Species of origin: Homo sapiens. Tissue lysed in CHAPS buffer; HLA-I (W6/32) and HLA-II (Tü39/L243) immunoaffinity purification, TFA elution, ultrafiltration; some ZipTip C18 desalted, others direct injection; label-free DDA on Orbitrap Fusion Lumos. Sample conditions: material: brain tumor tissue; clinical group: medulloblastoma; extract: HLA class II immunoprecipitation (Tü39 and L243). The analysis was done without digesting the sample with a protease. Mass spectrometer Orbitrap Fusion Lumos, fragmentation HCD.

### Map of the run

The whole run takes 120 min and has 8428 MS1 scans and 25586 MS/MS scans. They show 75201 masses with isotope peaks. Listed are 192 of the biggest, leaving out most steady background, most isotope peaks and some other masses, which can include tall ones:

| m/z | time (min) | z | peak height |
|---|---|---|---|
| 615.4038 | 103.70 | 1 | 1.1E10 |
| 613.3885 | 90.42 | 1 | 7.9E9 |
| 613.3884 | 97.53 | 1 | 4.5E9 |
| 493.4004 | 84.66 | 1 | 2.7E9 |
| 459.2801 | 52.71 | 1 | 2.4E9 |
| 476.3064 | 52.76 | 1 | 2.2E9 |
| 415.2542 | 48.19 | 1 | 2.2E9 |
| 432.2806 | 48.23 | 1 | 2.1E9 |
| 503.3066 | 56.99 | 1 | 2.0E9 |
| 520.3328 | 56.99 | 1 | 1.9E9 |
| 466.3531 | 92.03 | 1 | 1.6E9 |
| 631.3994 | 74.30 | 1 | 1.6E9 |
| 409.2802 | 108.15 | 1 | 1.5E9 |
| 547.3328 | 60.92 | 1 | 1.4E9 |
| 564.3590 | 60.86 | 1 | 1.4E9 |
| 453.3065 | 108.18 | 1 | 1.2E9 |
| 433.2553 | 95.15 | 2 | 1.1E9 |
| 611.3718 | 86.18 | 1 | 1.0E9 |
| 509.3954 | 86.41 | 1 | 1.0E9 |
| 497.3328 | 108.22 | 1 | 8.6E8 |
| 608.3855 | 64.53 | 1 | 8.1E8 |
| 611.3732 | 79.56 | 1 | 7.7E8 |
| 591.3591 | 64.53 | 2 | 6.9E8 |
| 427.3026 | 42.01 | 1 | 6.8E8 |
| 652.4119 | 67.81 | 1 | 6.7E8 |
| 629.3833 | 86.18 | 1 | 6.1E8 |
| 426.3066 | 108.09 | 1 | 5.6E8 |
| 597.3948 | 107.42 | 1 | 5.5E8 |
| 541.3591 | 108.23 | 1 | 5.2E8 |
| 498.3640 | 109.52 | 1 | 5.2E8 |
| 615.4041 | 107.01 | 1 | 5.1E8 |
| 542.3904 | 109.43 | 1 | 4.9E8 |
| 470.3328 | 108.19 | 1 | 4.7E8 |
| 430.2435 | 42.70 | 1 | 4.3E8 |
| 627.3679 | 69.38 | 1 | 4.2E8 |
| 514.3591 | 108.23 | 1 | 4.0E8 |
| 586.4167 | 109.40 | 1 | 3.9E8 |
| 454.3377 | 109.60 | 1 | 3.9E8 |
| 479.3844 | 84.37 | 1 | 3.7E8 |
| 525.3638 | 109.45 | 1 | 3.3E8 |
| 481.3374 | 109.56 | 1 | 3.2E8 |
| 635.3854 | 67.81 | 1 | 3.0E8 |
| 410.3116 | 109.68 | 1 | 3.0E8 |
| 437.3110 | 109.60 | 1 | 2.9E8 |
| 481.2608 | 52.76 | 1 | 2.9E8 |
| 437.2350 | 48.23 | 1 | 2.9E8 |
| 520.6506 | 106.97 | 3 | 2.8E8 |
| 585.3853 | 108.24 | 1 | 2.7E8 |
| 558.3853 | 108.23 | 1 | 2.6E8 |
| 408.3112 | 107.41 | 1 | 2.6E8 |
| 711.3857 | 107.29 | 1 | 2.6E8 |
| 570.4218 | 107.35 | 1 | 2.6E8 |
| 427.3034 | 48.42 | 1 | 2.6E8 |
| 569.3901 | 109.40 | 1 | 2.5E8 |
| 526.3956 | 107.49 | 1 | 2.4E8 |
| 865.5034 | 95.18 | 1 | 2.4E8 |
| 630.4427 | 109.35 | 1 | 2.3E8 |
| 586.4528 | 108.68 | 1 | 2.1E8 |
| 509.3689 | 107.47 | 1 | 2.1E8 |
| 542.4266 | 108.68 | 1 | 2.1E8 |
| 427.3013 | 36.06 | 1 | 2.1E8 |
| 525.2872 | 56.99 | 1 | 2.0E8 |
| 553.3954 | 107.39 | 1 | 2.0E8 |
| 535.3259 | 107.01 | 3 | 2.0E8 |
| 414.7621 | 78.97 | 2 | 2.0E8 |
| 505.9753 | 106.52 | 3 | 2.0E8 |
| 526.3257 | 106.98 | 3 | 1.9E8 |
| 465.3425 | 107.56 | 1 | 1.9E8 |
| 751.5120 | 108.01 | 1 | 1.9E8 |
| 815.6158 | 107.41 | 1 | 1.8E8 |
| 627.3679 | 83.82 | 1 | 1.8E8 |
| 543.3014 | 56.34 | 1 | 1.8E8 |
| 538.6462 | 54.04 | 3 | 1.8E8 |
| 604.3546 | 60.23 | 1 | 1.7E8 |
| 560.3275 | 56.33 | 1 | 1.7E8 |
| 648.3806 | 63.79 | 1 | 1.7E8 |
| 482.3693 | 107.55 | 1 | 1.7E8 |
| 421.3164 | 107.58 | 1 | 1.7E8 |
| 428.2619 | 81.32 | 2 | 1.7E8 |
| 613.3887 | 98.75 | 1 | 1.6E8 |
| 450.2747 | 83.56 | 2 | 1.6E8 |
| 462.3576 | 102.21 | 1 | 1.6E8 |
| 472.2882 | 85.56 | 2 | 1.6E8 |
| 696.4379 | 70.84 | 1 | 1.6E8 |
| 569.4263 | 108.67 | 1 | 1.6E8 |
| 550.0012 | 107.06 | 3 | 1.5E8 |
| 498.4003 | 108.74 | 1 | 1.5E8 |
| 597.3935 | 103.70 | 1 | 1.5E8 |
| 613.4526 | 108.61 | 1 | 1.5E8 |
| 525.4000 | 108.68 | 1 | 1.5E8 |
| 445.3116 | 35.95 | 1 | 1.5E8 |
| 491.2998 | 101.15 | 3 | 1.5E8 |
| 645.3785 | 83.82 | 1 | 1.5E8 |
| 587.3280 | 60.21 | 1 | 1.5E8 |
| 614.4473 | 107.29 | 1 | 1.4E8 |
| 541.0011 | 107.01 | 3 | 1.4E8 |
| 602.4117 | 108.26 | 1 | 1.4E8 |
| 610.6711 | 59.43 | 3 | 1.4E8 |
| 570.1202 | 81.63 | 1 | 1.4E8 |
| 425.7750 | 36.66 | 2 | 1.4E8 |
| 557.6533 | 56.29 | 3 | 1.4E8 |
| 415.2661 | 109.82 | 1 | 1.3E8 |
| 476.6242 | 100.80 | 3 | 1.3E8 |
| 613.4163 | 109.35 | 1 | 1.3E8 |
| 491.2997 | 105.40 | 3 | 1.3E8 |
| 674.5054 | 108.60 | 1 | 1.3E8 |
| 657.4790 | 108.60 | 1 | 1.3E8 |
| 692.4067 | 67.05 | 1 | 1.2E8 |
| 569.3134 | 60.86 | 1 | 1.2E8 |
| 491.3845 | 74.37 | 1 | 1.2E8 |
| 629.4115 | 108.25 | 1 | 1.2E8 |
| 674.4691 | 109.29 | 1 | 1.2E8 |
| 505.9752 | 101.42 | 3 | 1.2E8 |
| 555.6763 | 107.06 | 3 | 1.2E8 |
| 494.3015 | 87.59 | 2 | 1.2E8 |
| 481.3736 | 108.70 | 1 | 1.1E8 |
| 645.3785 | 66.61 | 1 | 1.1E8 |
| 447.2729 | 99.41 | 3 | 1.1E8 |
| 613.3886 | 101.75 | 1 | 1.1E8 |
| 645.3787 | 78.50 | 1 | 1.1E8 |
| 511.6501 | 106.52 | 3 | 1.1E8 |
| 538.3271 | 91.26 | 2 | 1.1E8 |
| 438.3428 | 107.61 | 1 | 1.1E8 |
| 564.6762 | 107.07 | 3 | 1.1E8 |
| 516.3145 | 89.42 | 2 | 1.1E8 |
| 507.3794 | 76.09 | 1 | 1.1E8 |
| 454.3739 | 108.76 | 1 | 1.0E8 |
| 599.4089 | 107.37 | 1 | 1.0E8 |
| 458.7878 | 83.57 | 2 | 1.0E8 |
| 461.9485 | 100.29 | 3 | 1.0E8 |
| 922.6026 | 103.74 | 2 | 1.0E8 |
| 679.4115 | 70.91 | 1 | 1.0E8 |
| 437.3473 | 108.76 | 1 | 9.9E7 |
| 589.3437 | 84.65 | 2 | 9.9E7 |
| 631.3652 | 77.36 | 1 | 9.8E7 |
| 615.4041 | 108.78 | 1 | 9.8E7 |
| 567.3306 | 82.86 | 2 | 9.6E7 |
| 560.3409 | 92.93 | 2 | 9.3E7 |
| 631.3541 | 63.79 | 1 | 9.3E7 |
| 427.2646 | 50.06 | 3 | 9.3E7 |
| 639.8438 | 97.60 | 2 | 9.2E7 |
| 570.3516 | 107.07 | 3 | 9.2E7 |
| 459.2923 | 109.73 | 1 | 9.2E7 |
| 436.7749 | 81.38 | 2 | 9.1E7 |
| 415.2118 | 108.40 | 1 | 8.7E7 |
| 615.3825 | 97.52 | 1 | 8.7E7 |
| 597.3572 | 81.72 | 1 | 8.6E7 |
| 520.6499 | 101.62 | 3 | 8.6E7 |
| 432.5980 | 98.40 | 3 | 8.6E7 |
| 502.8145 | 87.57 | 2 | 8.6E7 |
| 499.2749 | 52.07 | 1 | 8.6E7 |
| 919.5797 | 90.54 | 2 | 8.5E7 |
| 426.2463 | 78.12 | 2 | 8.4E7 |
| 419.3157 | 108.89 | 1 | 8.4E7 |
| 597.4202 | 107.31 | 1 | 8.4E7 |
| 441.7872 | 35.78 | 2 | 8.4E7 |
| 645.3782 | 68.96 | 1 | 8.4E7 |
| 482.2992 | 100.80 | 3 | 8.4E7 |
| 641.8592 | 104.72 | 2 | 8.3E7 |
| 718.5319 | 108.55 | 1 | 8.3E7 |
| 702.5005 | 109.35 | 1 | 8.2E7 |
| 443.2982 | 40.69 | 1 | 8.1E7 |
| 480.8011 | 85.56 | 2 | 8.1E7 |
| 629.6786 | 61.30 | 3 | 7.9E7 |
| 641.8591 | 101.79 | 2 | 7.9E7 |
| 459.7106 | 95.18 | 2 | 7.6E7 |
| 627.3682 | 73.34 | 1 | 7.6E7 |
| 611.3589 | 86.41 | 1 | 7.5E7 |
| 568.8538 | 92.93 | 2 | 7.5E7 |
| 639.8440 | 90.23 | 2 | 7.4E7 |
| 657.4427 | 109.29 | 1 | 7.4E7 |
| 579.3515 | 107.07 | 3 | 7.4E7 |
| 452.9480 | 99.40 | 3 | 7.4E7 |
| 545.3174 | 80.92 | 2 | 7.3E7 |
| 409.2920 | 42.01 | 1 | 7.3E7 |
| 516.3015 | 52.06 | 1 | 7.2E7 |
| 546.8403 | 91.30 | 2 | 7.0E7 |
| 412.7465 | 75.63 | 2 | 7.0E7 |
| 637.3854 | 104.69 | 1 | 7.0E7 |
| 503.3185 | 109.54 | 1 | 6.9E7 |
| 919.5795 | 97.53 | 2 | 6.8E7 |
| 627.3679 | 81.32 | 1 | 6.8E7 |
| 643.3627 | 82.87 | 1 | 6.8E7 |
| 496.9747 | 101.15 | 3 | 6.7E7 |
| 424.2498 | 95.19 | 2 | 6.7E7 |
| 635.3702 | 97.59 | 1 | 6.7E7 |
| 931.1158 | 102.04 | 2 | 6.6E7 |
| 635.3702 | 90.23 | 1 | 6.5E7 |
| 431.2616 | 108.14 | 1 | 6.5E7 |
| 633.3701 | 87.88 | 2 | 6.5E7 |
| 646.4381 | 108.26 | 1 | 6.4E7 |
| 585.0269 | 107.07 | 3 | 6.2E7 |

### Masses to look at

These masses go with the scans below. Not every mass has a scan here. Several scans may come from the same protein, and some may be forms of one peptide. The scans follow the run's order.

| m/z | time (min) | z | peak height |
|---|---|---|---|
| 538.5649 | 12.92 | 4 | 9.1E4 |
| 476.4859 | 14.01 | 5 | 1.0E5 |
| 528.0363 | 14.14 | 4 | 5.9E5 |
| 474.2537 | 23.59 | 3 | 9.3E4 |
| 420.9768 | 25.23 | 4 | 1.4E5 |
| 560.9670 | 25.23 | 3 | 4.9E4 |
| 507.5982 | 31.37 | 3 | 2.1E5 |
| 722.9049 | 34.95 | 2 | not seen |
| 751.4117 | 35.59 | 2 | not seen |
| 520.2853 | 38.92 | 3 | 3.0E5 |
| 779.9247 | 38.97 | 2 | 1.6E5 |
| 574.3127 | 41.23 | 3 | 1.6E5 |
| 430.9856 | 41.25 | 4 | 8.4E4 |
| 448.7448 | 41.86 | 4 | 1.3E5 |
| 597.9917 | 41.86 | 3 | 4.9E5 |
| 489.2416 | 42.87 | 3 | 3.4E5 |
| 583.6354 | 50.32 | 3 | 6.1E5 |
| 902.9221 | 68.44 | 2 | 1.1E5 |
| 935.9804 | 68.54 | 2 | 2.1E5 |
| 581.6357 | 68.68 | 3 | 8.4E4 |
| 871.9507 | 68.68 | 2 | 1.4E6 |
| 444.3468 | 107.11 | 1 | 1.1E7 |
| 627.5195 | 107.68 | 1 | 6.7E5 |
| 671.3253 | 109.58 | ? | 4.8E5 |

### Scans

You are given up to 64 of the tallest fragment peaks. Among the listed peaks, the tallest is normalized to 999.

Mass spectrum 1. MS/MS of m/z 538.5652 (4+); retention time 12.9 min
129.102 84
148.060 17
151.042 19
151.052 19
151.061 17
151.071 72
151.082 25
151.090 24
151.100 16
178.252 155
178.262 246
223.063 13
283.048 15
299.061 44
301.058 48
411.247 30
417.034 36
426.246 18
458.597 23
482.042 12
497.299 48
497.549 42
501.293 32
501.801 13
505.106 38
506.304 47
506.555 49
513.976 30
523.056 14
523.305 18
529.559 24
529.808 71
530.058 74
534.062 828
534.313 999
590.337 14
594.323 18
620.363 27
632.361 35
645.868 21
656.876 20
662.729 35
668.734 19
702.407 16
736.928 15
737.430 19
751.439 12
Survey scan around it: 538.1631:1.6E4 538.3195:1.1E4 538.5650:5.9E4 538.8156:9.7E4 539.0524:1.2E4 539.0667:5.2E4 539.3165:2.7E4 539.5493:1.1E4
Labelled peaks: 534.313 (p-NH3++++) | 534.062 (p-H2O++++) | 506.555 (y17++++ isotope) | 506.304 (y17++++) | 632.361 (y5) | 411.247 (b7-H2O++) | 513.976 (y13+++) | 656.876 (y11++) | 668.734 (b17+++) | 594.323 (b5-H2O) | 148.060 (y1) | 590.337 (b10-H2O++) | 751.439 (b13-H2O++) | 482.042 (y16++++)
Sequences that fit:
1) EPKKEVKKETPPKEVKKE | 60%

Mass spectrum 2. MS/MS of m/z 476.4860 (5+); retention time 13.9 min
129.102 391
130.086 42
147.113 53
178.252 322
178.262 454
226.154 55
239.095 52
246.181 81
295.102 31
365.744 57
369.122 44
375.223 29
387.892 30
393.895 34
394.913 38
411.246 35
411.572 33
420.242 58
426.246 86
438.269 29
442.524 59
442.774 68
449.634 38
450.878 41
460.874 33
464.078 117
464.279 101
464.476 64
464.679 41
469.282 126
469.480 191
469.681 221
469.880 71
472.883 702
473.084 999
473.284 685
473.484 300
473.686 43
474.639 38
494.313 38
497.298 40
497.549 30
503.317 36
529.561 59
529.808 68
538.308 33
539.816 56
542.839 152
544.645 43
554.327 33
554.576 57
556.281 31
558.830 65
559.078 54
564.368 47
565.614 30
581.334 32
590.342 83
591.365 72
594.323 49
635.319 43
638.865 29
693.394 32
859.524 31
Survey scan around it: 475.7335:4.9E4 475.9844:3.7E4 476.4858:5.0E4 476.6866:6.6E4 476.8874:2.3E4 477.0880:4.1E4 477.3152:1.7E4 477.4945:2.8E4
Labelled peaks: 473.084 (p-NH3^5) | 472.883 (p-H2O^5) | 473.284 (p-NH3^5 isotope) | 129.102 (y1-H2O) | 473.484 (p-NH3^5 2nd isotope) | 542.839 (y9++) | 590.342 (b10-H2O++) | 246.181 (y2) | 591.365 (y10++) | 365.744 (y6++) | 539.816 (b9-H2O++) | 147.113 (y1) | 594.323 (b5-H2O) | 473.686 (p-NH3^5 3rd isotope) | 130.086 (y1-NH3) | 494.313 (y8++) | 503.317 (y4) | 411.246 (b7-H2O++) | 693.394 (b6-H2O) | 859.524 (y7) | 375.223 (y3) | 638.865 (b11-H2O++)
Sequences that fit:
1) EPKKEVKKETPPKEVKKEVK | 90%

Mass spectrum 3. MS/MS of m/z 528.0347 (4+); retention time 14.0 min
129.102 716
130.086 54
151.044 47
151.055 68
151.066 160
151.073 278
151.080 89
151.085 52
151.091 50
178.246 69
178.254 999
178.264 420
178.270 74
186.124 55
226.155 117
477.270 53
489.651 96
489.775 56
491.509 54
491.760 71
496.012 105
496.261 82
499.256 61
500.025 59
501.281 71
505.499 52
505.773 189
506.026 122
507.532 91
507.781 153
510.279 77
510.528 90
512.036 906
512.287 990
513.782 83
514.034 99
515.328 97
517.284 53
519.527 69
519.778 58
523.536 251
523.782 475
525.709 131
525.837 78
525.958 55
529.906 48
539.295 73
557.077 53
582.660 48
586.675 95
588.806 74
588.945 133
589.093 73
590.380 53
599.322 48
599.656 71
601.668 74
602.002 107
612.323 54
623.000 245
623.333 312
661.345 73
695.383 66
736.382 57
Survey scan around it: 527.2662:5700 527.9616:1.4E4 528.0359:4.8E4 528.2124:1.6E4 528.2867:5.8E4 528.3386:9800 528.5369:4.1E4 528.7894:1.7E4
Labelled peaks: no assignments
Sequences that fit: unassigned

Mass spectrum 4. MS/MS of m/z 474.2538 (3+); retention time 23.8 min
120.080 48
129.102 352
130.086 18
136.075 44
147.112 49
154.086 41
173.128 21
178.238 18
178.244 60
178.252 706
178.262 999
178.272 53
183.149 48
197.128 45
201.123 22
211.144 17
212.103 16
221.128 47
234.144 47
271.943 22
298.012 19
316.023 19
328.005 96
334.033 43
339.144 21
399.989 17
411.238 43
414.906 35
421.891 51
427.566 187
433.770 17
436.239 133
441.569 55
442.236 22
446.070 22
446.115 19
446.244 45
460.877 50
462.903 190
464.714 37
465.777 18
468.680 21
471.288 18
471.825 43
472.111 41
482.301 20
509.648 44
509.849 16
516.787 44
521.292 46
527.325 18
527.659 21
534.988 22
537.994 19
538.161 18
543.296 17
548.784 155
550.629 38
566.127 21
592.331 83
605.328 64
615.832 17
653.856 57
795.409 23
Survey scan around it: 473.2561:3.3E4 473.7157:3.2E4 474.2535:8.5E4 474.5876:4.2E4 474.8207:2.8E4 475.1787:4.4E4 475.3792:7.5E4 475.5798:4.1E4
Labelled peaks: 129.102 (y1-H2O) | 548.784 (y10++) | 436.239 (y12+++) | 592.331 (y6) | 605.328 (y11++) | 653.856 (y12++) | 147.112 (y1) | 234.144 (y2) | 521.292 (y5) | 516.787 (y10-CH4SO++) | 411.238 (y8++) | 130.086 (y1-NH3) | 212.103 (b2)
Sequences that fit:
1) NPIM(ox)QTKASSISK | 90%

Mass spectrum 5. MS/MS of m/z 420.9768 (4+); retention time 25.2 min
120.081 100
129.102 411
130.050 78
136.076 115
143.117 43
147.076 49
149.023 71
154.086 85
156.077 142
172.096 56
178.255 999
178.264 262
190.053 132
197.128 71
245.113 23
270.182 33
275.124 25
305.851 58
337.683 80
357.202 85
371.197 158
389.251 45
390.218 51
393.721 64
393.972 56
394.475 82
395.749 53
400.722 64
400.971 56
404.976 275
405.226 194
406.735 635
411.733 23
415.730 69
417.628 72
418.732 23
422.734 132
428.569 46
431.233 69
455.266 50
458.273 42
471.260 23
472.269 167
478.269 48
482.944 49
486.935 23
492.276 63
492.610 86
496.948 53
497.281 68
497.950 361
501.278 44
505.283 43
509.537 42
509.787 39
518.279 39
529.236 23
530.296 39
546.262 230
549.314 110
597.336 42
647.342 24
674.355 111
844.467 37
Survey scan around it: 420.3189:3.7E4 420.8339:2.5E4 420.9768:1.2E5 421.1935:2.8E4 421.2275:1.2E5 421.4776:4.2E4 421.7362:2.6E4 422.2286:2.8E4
Labelled peaks: 497.950 (y12+++) | 404.976 (p-CH4SO++++) | 546.262 (y4) | 405.226 (p-CH4SO++++ isotope) | 472.269 (y8++) | 190.053 (b1) | 422.734 (y7++) | 136.076 (Imm-Y) | 674.355 (y5) | 549.314 (int YRTK) | 337.683 (y5++) | 130.050 (y1-NH3) | 431.233 (y3) | 147.076 (y1) | 844.467 (y7) | 270.182 (int VGL) | 529.236 (y4-NH3)
Sequences that fit:
1) (ac)-M(ox)YRTKVGLKDRQQ | 99%

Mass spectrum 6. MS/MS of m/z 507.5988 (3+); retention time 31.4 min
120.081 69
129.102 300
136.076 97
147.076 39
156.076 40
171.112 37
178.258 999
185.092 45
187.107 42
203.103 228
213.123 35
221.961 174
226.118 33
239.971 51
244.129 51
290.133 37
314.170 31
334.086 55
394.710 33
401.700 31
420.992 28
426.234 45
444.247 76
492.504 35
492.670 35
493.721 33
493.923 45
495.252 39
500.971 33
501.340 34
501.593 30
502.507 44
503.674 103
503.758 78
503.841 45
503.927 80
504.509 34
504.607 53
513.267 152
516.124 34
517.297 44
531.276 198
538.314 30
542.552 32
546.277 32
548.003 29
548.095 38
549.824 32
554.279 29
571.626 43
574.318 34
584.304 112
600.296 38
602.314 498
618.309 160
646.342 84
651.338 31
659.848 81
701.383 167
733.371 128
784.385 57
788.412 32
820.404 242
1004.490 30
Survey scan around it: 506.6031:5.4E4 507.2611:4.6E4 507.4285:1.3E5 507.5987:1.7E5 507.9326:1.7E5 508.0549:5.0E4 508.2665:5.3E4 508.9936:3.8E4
Labelled peaks: 602.314 (b6) | 820.404 (y8) | 203.103 (y2) | 531.276 (b5) | 701.383 (b7) | 513.267 (b5-H2O) | 733.371 (y7) | 584.304 (b6-H2O) | 646.342 (y6) | 659.848 (b13++) | 444.247 (b4) | 244.129 (b2) | 426.234 (b4-H2O) | 185.092 (y2-H2O) | 517.297 (y5) | 187.107 (int VS) | 171.112 (int AV) | 290.133 (y3) | 574.318 (a6) | 394.710 (b8++) | 226.118 (b2-H2O) | 788.412 (b8) | 651.338 (b13-NH3++) | 401.700 (y8-H2O++) | 501.593 (p-H2O+++) | 1004.490 (b10)
Sequences that fit:
1) KDSISAVSSEKVSPS | 99%

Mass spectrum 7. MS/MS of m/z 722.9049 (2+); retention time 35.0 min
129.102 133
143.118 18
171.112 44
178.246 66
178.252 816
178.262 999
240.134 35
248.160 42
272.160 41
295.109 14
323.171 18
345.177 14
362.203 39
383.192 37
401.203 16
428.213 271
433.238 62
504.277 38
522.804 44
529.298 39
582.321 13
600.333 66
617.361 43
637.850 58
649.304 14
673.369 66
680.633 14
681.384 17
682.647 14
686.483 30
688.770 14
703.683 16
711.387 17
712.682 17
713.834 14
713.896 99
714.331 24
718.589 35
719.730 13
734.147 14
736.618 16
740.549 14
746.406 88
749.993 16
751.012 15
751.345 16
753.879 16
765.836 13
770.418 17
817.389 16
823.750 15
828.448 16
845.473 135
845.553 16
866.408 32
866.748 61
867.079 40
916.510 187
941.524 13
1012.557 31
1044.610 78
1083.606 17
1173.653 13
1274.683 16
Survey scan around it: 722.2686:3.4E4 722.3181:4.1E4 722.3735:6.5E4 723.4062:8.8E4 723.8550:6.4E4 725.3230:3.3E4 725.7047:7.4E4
Labelled peaks: 916.510 (y9) | 845.473 (y8) | 129.102 (y1-H2O) | 713.896 (p-H2O++) | 746.406 (y7) | 1044.610 (y10) | 600.333 (b6) | 673.369 (y13++) | 433.238 (y4) | 637.850 (y12++) | 171.112 (b2) | 522.804 (y10++) | 617.361 (y6) | 248.160 (y2) | 272.160 (b3) | 362.203 (y3) | 529.298 (b5) | 504.277 (y5) | 383.192 (b4-H2O) | 1012.557 (b10) | 143.118 (a2) | 681.384 (b7-H2O) | 1083.606 (b11) | 401.203 (b4) | 1274.683 (y12) | 828.448 (b8) | 345.177 (y3-NH3) | 582.321 (b6-H2O) | 1173.653 (y11) | 941.524 (b9)
Sequences that fit:
1) VATEKAVELAANTK | 99%

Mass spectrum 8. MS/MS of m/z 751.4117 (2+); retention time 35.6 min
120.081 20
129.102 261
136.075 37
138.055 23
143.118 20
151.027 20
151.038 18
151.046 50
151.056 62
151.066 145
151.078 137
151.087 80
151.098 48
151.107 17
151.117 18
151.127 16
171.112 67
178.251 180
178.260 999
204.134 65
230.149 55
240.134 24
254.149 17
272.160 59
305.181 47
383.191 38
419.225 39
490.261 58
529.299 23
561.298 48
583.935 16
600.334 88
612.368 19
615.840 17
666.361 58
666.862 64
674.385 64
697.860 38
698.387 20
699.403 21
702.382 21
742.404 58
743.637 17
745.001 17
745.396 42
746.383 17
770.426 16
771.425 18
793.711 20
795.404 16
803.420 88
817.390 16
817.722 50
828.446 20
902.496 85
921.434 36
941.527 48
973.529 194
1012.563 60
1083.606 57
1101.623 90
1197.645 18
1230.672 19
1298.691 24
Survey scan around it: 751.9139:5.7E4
Relative to scan 7, the neutral mass is about 57.01 Da heavier. Recurring here: scan 7's b2, b3, b5, b6, b8, b9, b10 and b11. Moved by the same mass: that scan's y2 to 305.181 (y3 here), y3 to 419.225 (y4 here), y4 to 490.261 (y5 here), y5 to 561.298 (y6 here), y6 to 674.385 (y7 here).
Labelled peaks: 973.529 (y10) | 1101.623 (y11) | 600.334 (b6) | 803.420 (y8) | 902.496 (y9) | 171.112 (b2) | 204.134 (y2) | 674.385 (y7) | 666.862 (y13++ isotope) | 1012.563 (b10) | 272.160 (b3) | 490.261 (y5) | 666.361 (y13++) | 742.404 (p-H2O++) | 1083.606 (b11) | 941.527 (b9) | 561.298 (y6) | 305.181 (y3) | 419.225 (y4) | 383.191 (b4-H2O) | 1298.691 (b13) | 529.299 (b5) | 699.403 (b7) | 828.446 (b8) | 143.118 (a2) | 1230.672 (y12) | 1197.645 (b12) | 615.840 (y12++) | 254.149 (b3-H2O)
Sequences that fit:
1) VATEKAVELAANTKG | 99%

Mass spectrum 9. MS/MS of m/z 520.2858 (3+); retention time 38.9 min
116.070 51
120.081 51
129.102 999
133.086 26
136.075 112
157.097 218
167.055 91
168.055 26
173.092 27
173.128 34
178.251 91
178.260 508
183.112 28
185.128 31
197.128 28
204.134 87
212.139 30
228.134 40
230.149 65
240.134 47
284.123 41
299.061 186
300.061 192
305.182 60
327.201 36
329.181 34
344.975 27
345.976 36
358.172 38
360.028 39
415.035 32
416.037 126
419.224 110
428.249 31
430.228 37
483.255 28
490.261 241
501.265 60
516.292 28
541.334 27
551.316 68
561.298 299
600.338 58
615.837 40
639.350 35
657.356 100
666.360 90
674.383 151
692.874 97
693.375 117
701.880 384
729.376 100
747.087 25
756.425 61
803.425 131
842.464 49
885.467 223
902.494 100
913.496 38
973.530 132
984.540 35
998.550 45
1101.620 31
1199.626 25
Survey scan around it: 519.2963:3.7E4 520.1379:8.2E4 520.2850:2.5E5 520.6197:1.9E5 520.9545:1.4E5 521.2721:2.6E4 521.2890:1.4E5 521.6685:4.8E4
Compared with scan 8, the neutral mass is about 57.03 Da heavier. Shared peaks include scan 8's y6, y7, y8, y9, y10, y11, y12++ and y13++. Moved by the same mass: scan 8's b2 to 228.134 (b3 here), b3 to 329.181 (b4 here), b6 to 657.356 (b7 here), b7 to 756.425 (b8 here), b8 to 885.467 (b9 here).
Labelled peaks: 129.102 (a2) | 701.880 (y14++) | 561.298 (y6) | 490.261 (y5) | 885.467 (b9) | 157.097 (b2) | 674.383 (y7) | 973.530 (y10) | 803.425 (y8) | 693.375 (y14-H2O++ isotope) | 419.224 (y4) | 657.356 (b7) | 902.494 (y9) | 692.874 (y14-H2O++) | 666.360 (y13++) | 204.134 (y2) | 551.316 (y11++) | 230.149 (int TK) | 756.425 (b8) | 305.182 (y3) | 998.550 (b10) | 228.134 (b3) | 615.837 (y12++) | 358.172 (int AANT) | 430.228 (int ATEK) | 639.350 (b7-H2O) | 329.181 (b4) | 185.128 (int LA) | 1101.620 (y11) | 428.249 (int EKAV) | 212.139 (int TK-H2O) | 173.092 (int AT)
Sequences that fit:
1) GVATEKAVELAANTKG | 99%

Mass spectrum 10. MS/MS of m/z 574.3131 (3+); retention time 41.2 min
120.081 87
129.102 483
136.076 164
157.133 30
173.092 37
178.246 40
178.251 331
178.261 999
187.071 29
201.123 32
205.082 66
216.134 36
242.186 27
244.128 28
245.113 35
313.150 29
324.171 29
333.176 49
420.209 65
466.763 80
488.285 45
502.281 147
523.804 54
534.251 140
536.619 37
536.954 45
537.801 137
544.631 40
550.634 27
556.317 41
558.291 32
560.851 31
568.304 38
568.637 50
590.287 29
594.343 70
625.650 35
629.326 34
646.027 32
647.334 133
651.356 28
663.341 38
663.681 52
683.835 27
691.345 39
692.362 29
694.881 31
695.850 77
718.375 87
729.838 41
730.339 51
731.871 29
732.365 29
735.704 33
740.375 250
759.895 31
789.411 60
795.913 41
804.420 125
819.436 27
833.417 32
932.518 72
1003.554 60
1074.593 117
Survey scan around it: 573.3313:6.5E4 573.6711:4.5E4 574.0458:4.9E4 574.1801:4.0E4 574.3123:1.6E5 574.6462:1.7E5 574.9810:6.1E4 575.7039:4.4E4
Labelled peaks: 740.375 (y13++) | 136.076 (Imm-Y) | 502.281 (b8++) | 534.251 (y5) | 537.801 (b9++) | 647.334 (y6) | 804.420 (y14++) | 1074.593 (b9) | 718.375 (y7) | 466.763 (b7++) | 932.518 (b7) | 594.343 (b10++) | 205.082 (y2) | 420.209 (y4) | 1003.554 (b8) | 789.411 (y8) | 568.637 (p-NH3+++) | 333.176 (y3) | 536.954 (y14+++ isotope) | 795.913 (y14-NH3++) | 568.304 (p-H2O+++) | 536.619 (y14+++) | 216.134 (int SK) | 629.326 (y6-H2O) | 694.881 (b12++) | 187.071 (y2-H2O) | 324.171 (y6++) | 244.128 (int KD) | 242.186 (b2) | 683.835 (y12++)
Sequences that fit:
1) IKLREYEAALNSKDA | 99%

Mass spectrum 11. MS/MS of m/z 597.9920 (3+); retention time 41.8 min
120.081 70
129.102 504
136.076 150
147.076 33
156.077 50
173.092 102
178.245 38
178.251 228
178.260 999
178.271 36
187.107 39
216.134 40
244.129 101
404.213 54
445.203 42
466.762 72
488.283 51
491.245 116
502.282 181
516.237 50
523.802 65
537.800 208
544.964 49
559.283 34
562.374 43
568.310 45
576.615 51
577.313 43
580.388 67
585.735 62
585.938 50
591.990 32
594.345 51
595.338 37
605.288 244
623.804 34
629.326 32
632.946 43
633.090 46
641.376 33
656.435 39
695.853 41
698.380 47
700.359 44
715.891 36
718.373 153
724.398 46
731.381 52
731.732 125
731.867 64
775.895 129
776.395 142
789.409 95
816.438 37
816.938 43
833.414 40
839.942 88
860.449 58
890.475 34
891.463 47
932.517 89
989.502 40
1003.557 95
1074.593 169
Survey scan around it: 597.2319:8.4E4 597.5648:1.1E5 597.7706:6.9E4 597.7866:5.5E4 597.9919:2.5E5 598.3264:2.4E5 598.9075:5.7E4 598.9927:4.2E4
Compared with scan 10, the neutral mass is about 71.04 Da heavier. Recurring here: scan 10's b7, b7++, b8, b8++, b9, b9++ and b10++. Shifted by that mass: scan 10's y3 to 404.213 (y4 here), y4 to 491.245 (y5 here), y5 to 605.288 (y6 here), y6 to 718.373 (y7 here), y7 to 789.409 (y8 here).
Labelled peaks: 605.288 (y6) | 537.800 (b9++) | 502.282 (b8++) | 1074.593 (b9) | 718.373 (y7) | 136.076 (Imm-Y) | 776.395 (y14++ isotope) | 775.895 (y14++) | 491.245 (y5) | 789.409 (y8) | 1003.557 (b8) | 932.517 (b7) | 839.942 (y15++) | 466.762 (b7++) | 860.449 (y9) | 404.213 (y4) | 594.345 (b10++) | 700.359 (y7-H2O) | 816.938 (b14++ isotope) | 445.203 (int NSKD) | 816.438 (b14++) | 591.990 (p-H2O+++)
Sequences that fit:
1) IKLREYEAALNSKDAA | 99%

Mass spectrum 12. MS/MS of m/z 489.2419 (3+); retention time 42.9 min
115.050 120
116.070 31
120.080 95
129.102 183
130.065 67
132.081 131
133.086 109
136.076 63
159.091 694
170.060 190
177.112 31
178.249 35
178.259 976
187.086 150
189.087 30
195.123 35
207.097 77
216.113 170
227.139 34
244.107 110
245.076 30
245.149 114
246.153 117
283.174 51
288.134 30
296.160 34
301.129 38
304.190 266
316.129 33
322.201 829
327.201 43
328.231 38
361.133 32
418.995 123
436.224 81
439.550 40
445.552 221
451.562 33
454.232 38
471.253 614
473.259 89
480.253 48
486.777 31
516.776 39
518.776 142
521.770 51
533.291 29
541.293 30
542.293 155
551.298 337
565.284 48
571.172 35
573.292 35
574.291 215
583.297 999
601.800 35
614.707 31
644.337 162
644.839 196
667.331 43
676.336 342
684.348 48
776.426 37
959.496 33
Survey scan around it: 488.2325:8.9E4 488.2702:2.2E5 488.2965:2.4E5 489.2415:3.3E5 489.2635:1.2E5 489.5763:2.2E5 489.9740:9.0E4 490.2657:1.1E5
Labelled peaks: 583.297 (y10++) | 159.091 (Imm-W) | 676.336 (y11++) | 551.298 (y10-CH4SO++) | 574.291 (y10-H2O++) | 644.839 (y11-CH4SO++ isotope) | 644.337 (y11-CH4SO++) | 518.776 (y9++) | 115.050 (b2) | 207.097 (y2) | 667.331 (y11-H2O++) | 301.129 (b3) | 776.426 (y7) | 361.133 (y4-H2O) | 486.777 (y9-CH4SO++) | 189.087 (y2-H2O)
Sequences that fit:
1) GGWEM(ox)IRKIGDTS | 90%

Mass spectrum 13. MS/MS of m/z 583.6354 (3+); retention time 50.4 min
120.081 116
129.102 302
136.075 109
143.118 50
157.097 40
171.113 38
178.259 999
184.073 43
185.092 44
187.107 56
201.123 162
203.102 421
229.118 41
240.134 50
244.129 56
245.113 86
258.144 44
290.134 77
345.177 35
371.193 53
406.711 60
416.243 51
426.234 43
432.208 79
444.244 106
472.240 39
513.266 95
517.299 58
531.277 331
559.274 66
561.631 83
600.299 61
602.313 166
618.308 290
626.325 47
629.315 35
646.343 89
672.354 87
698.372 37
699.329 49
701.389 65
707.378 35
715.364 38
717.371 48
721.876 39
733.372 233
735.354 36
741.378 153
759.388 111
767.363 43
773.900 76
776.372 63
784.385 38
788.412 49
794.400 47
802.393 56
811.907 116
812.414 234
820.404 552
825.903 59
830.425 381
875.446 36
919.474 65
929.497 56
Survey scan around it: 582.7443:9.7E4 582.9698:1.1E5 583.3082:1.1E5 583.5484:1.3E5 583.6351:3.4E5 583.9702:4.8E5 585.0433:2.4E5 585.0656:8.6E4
Compared with scan 6, this peptide measures about 228.11 Da heavier. Shared peaks include that scan's y2, y3, y5, y6, y7 and y8. Moved by the same mass: that scan's b2 to 472.240 (b4 here), b4 to 672.354 (b6 here), b5 to 759.388 (b7 here), b6 to 830.425 (b8 here), b7 to 929.497 (b9 here).
Labelled peaks: 820.404 (y8) | 203.102 (y2) | 830.425 (b8) | 531.277 (a5) | 812.414 (b8-H2O) | 733.372 (y7) | 201.123 (a2) | 741.378 (b7-H2O) | 759.388 (b7) | 444.244 (a4) | 646.343 (y6) | 672.354 (b6) | 432.208 (int SSEK) | 290.134 (y3) | 773.900 (b15++) | 559.274 (b5) | 919.474 (y9) | 406.711 (b8-H2O++) | 517.299 (y5) | 929.497 (b9) | 802.393 (y8-H2O) | 244.129 (int KD) | 187.107 (int VS) | 371.193 (y4-H2O) | 143.118 (int AV-CO) | 240.134 (int EK-H2O) | 185.092 (y2-H2O) | 258.144 (int EK) | 229.118 (b2) | 472.240 (b4) | 721.876 (b14-NH3++) | 715.364 (y7-H2O) | 171.113 (int AV) | 629.315 (y6-NH3) | 345.177 (int SEK)
Sequences that fit:
1) DIKDSISAVSSEKVSPS | 99%

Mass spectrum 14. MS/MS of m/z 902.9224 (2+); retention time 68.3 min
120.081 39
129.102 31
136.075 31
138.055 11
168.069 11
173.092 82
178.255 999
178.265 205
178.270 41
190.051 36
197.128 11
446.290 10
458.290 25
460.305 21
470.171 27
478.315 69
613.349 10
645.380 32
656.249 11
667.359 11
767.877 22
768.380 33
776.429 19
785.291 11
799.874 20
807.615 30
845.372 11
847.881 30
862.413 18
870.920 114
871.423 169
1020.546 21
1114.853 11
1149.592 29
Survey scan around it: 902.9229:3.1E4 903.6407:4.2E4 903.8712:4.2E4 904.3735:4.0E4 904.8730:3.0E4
Labelled peaks: 871.423 (p-CH4SO++ isotope) | 870.920 (p-CH4SO++) | 1149.592 (y10) | 470.171 (b5) | 1020.546 (y9) | 799.874 (b14++) | 776.429 (y7) | 785.291 (b7) | 656.249 (b6)
Sequences that fit:
1) (pyro)-QPM(ox)GGWEMIRKIGDTS | 90%

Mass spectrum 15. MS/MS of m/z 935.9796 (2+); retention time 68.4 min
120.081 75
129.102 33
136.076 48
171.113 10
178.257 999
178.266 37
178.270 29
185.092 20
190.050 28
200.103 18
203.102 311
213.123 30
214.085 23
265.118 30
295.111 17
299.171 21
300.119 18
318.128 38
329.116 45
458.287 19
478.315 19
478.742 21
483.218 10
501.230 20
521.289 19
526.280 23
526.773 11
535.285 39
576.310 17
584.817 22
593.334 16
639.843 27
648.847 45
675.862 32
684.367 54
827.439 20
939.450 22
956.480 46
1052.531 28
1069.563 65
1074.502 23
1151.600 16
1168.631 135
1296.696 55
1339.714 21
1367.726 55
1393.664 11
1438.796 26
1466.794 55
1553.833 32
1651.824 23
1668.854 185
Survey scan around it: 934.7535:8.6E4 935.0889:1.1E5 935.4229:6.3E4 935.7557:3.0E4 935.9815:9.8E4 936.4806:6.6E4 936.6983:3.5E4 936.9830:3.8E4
Labelled peaks: 203.102 (y2) | 1668.854 (b15) | 1168.631 (b10) | 1069.563 (b9) | 1367.726 (b12) | 1296.696 (b11) | 1466.794 (b13) | 684.367 (b12++) | 956.480 (b8) | 648.847 (b11++) | 535.285 (b9++) | 318.128 (y3) | 1553.833 (b14) | 1052.531 (b9-NH3) | 639.843 (b11-H2O++) | 1438.796 (a13) | 526.280 (b9-H2O++) | 1651.824 (b15-NH3) | 939.450 (b8-NH3) | 584.817 (b10++) | 299.171 (int VQA) | 478.742 (b8++) | 185.092 (y2-H2O) | 827.439 (b7) | 200.103 (int QA) | 300.119 (y3-H2O) | 576.310 (b10-NH3++) | 1151.600 (b10-NH3) | 526.773 (b9-NH3++) | 171.113 (int AV)
Sequences that fit:
1) QNVERLSELVQAVSDPS | 99%

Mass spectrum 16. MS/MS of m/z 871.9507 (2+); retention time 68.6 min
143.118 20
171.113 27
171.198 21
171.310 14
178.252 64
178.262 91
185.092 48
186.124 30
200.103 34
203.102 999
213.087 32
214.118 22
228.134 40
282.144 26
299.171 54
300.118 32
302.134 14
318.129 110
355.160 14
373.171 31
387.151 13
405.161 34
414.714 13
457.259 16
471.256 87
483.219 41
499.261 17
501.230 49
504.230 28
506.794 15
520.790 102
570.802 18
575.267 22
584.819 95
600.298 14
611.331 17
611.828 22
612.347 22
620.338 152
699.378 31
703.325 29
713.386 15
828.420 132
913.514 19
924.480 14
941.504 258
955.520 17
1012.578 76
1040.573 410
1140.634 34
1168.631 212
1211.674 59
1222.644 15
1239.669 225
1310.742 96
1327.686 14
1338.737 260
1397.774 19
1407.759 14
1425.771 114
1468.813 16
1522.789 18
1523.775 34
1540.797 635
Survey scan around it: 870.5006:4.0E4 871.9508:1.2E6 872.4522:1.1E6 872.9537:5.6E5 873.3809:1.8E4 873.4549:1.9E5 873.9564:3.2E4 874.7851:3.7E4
Against scan 15, the neutral mass is about 128.06 Da lighter. Recurring here: that scan's y2 and y3. Moved by the same mass, divided by the ion's charge: scan 15's b7 to 699.378 (b6 here), b8 to 828.420 (b7 here), b9 to 941.504 (b8 here), b9++ to 471.256 (b8++ here), b10 to 1040.573 (b9 here).
Labelled peaks: 203.102 (y2) | 1540.797 (b14) | 1040.573 (b9) | 1338.737 (b12) | 941.504 (b8) | 1239.669 (b11) | 1168.631 (b10) | 620.338 (b11++) | 828.420 (b7) | 1425.771 (b13) | 318.129 (y3) | 520.790 (b9++) | 1310.742 (a12) | 584.819 (b10++) | 471.256 (b8++) | 1012.578 (a9) | 1211.674 (a11) | 299.171 (int VQA) | 185.092 (y2-H2O) | 228.134 (int VQ) | 405.161 (y4) | 1523.775 (b14-NH3) | 1140.634 (a10) | 200.103 (int QA) | 213.087 (int DP) | 300.118 (y3-H2O) | 699.378 (b6) | 373.171 (int AVSD) | 186.124 (a2) | 703.325 (y7) | 504.230 (y5) | 171.113 (int AV) | 214.118 (b2) | 611.828 (b11-NH3++) | 575.267 (y6) | 612.347 (b5) | 143.118 (int AV-CO) | 913.514 (a8) | 1397.774 (a13) | 1522.789 (b14-H2O) | 499.261 (b4) | 611.331 (b11-H2O++) | 1222.644 (b11-NH3) | 713.386 (b13++) | 1407.759 (b13-H2O) | 302.134 (int VSD) | 924.480 (b8-NH3) | 387.151 (y4-H2O)
Sequences that fit:
1) NVERLSELVQAVSDPS | 99%

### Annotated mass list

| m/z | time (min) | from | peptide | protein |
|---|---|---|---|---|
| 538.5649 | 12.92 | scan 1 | EPKKEVKKETPPKEVKKE (uncertain) | MAP1B, if the peptide is right |
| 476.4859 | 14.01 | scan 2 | EPKKEVKKETPPKEVKKEVK | MAP1B |
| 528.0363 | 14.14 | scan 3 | unknown | - |
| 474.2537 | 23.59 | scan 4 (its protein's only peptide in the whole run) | NPIM(ox)QTKASSISK | WDR91 (rests on one peptide) |
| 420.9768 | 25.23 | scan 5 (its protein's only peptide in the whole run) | (ac)-M(ox)YRTKVGLKDRQQ | CSTF1 (rests on one peptide) |
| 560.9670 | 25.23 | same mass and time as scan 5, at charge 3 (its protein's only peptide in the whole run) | (ac)-M(ox)YRTKVGLKDRQQ | CSTF1 (rests on one peptide) |
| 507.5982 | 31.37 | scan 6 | KDSISAVSSEKVSPS | MAP1B |
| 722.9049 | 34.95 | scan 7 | VATEKAVELAANTK | TKT |
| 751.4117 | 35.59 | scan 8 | VATEKAVELAANTKG | TKT |
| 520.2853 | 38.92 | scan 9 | GVATEKAVELAANTKG | TKT |
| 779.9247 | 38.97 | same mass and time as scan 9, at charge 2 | GVATEKAVELAANTKG | TKT |
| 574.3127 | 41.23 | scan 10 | IKLREYEAALNSKDA | LMNB1 |
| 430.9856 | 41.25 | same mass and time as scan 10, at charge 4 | IKLREYEAALNSKDA | LMNB1 |
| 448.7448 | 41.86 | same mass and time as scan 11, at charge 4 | IKLREYEAALNSKDAA | LMNB1 |
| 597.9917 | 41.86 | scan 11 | IKLREYEAALNSKDAA | LMNB1 |
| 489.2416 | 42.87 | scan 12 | GGWEM(ox)IRKIGDTS | LMNB1 |
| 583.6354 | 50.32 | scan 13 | DIKDSISAVSSEKVSPS | MAP1B |
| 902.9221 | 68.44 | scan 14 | (pyro)-QPM(ox)GGWEMIRKIGDTS | LMNB1 |
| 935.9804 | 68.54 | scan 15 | QNVERLSELVQAVSDPS | TPP1 |
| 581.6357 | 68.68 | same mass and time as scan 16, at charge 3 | NVERLSELVQAVSDPS | TPP1 |
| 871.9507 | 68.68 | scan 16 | NVERLSELVQAVSDPS | TPP1 |
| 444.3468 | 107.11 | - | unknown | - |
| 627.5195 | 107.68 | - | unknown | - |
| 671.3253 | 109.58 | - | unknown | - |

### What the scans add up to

- Scans 2, 6 and 13: 3 peptides of Microtubule-associated protein 1B (MAP1B, P46821). These scans cover residues 695-714 and 1238-1254 of its 2468 residues. Scan 1 may belong here too.
- Scans 7, 8 and 9: 3 peptides of Transketolase (TKT, P29401). These scans cover residues 451-466 of its 623 residues.
- Scans 10, 11, 12 and 14: 4 peptides of Lamin-B1 (LMNB1, P20700). These scans cover residues 133-148 and 464-479 of its 586 residues.
- Scans 15 and 16: 2 peptides of Tripeptidyl-peptidase 1 (TPP1, O14773). These scans cover residues 56-72 of its 563 residues.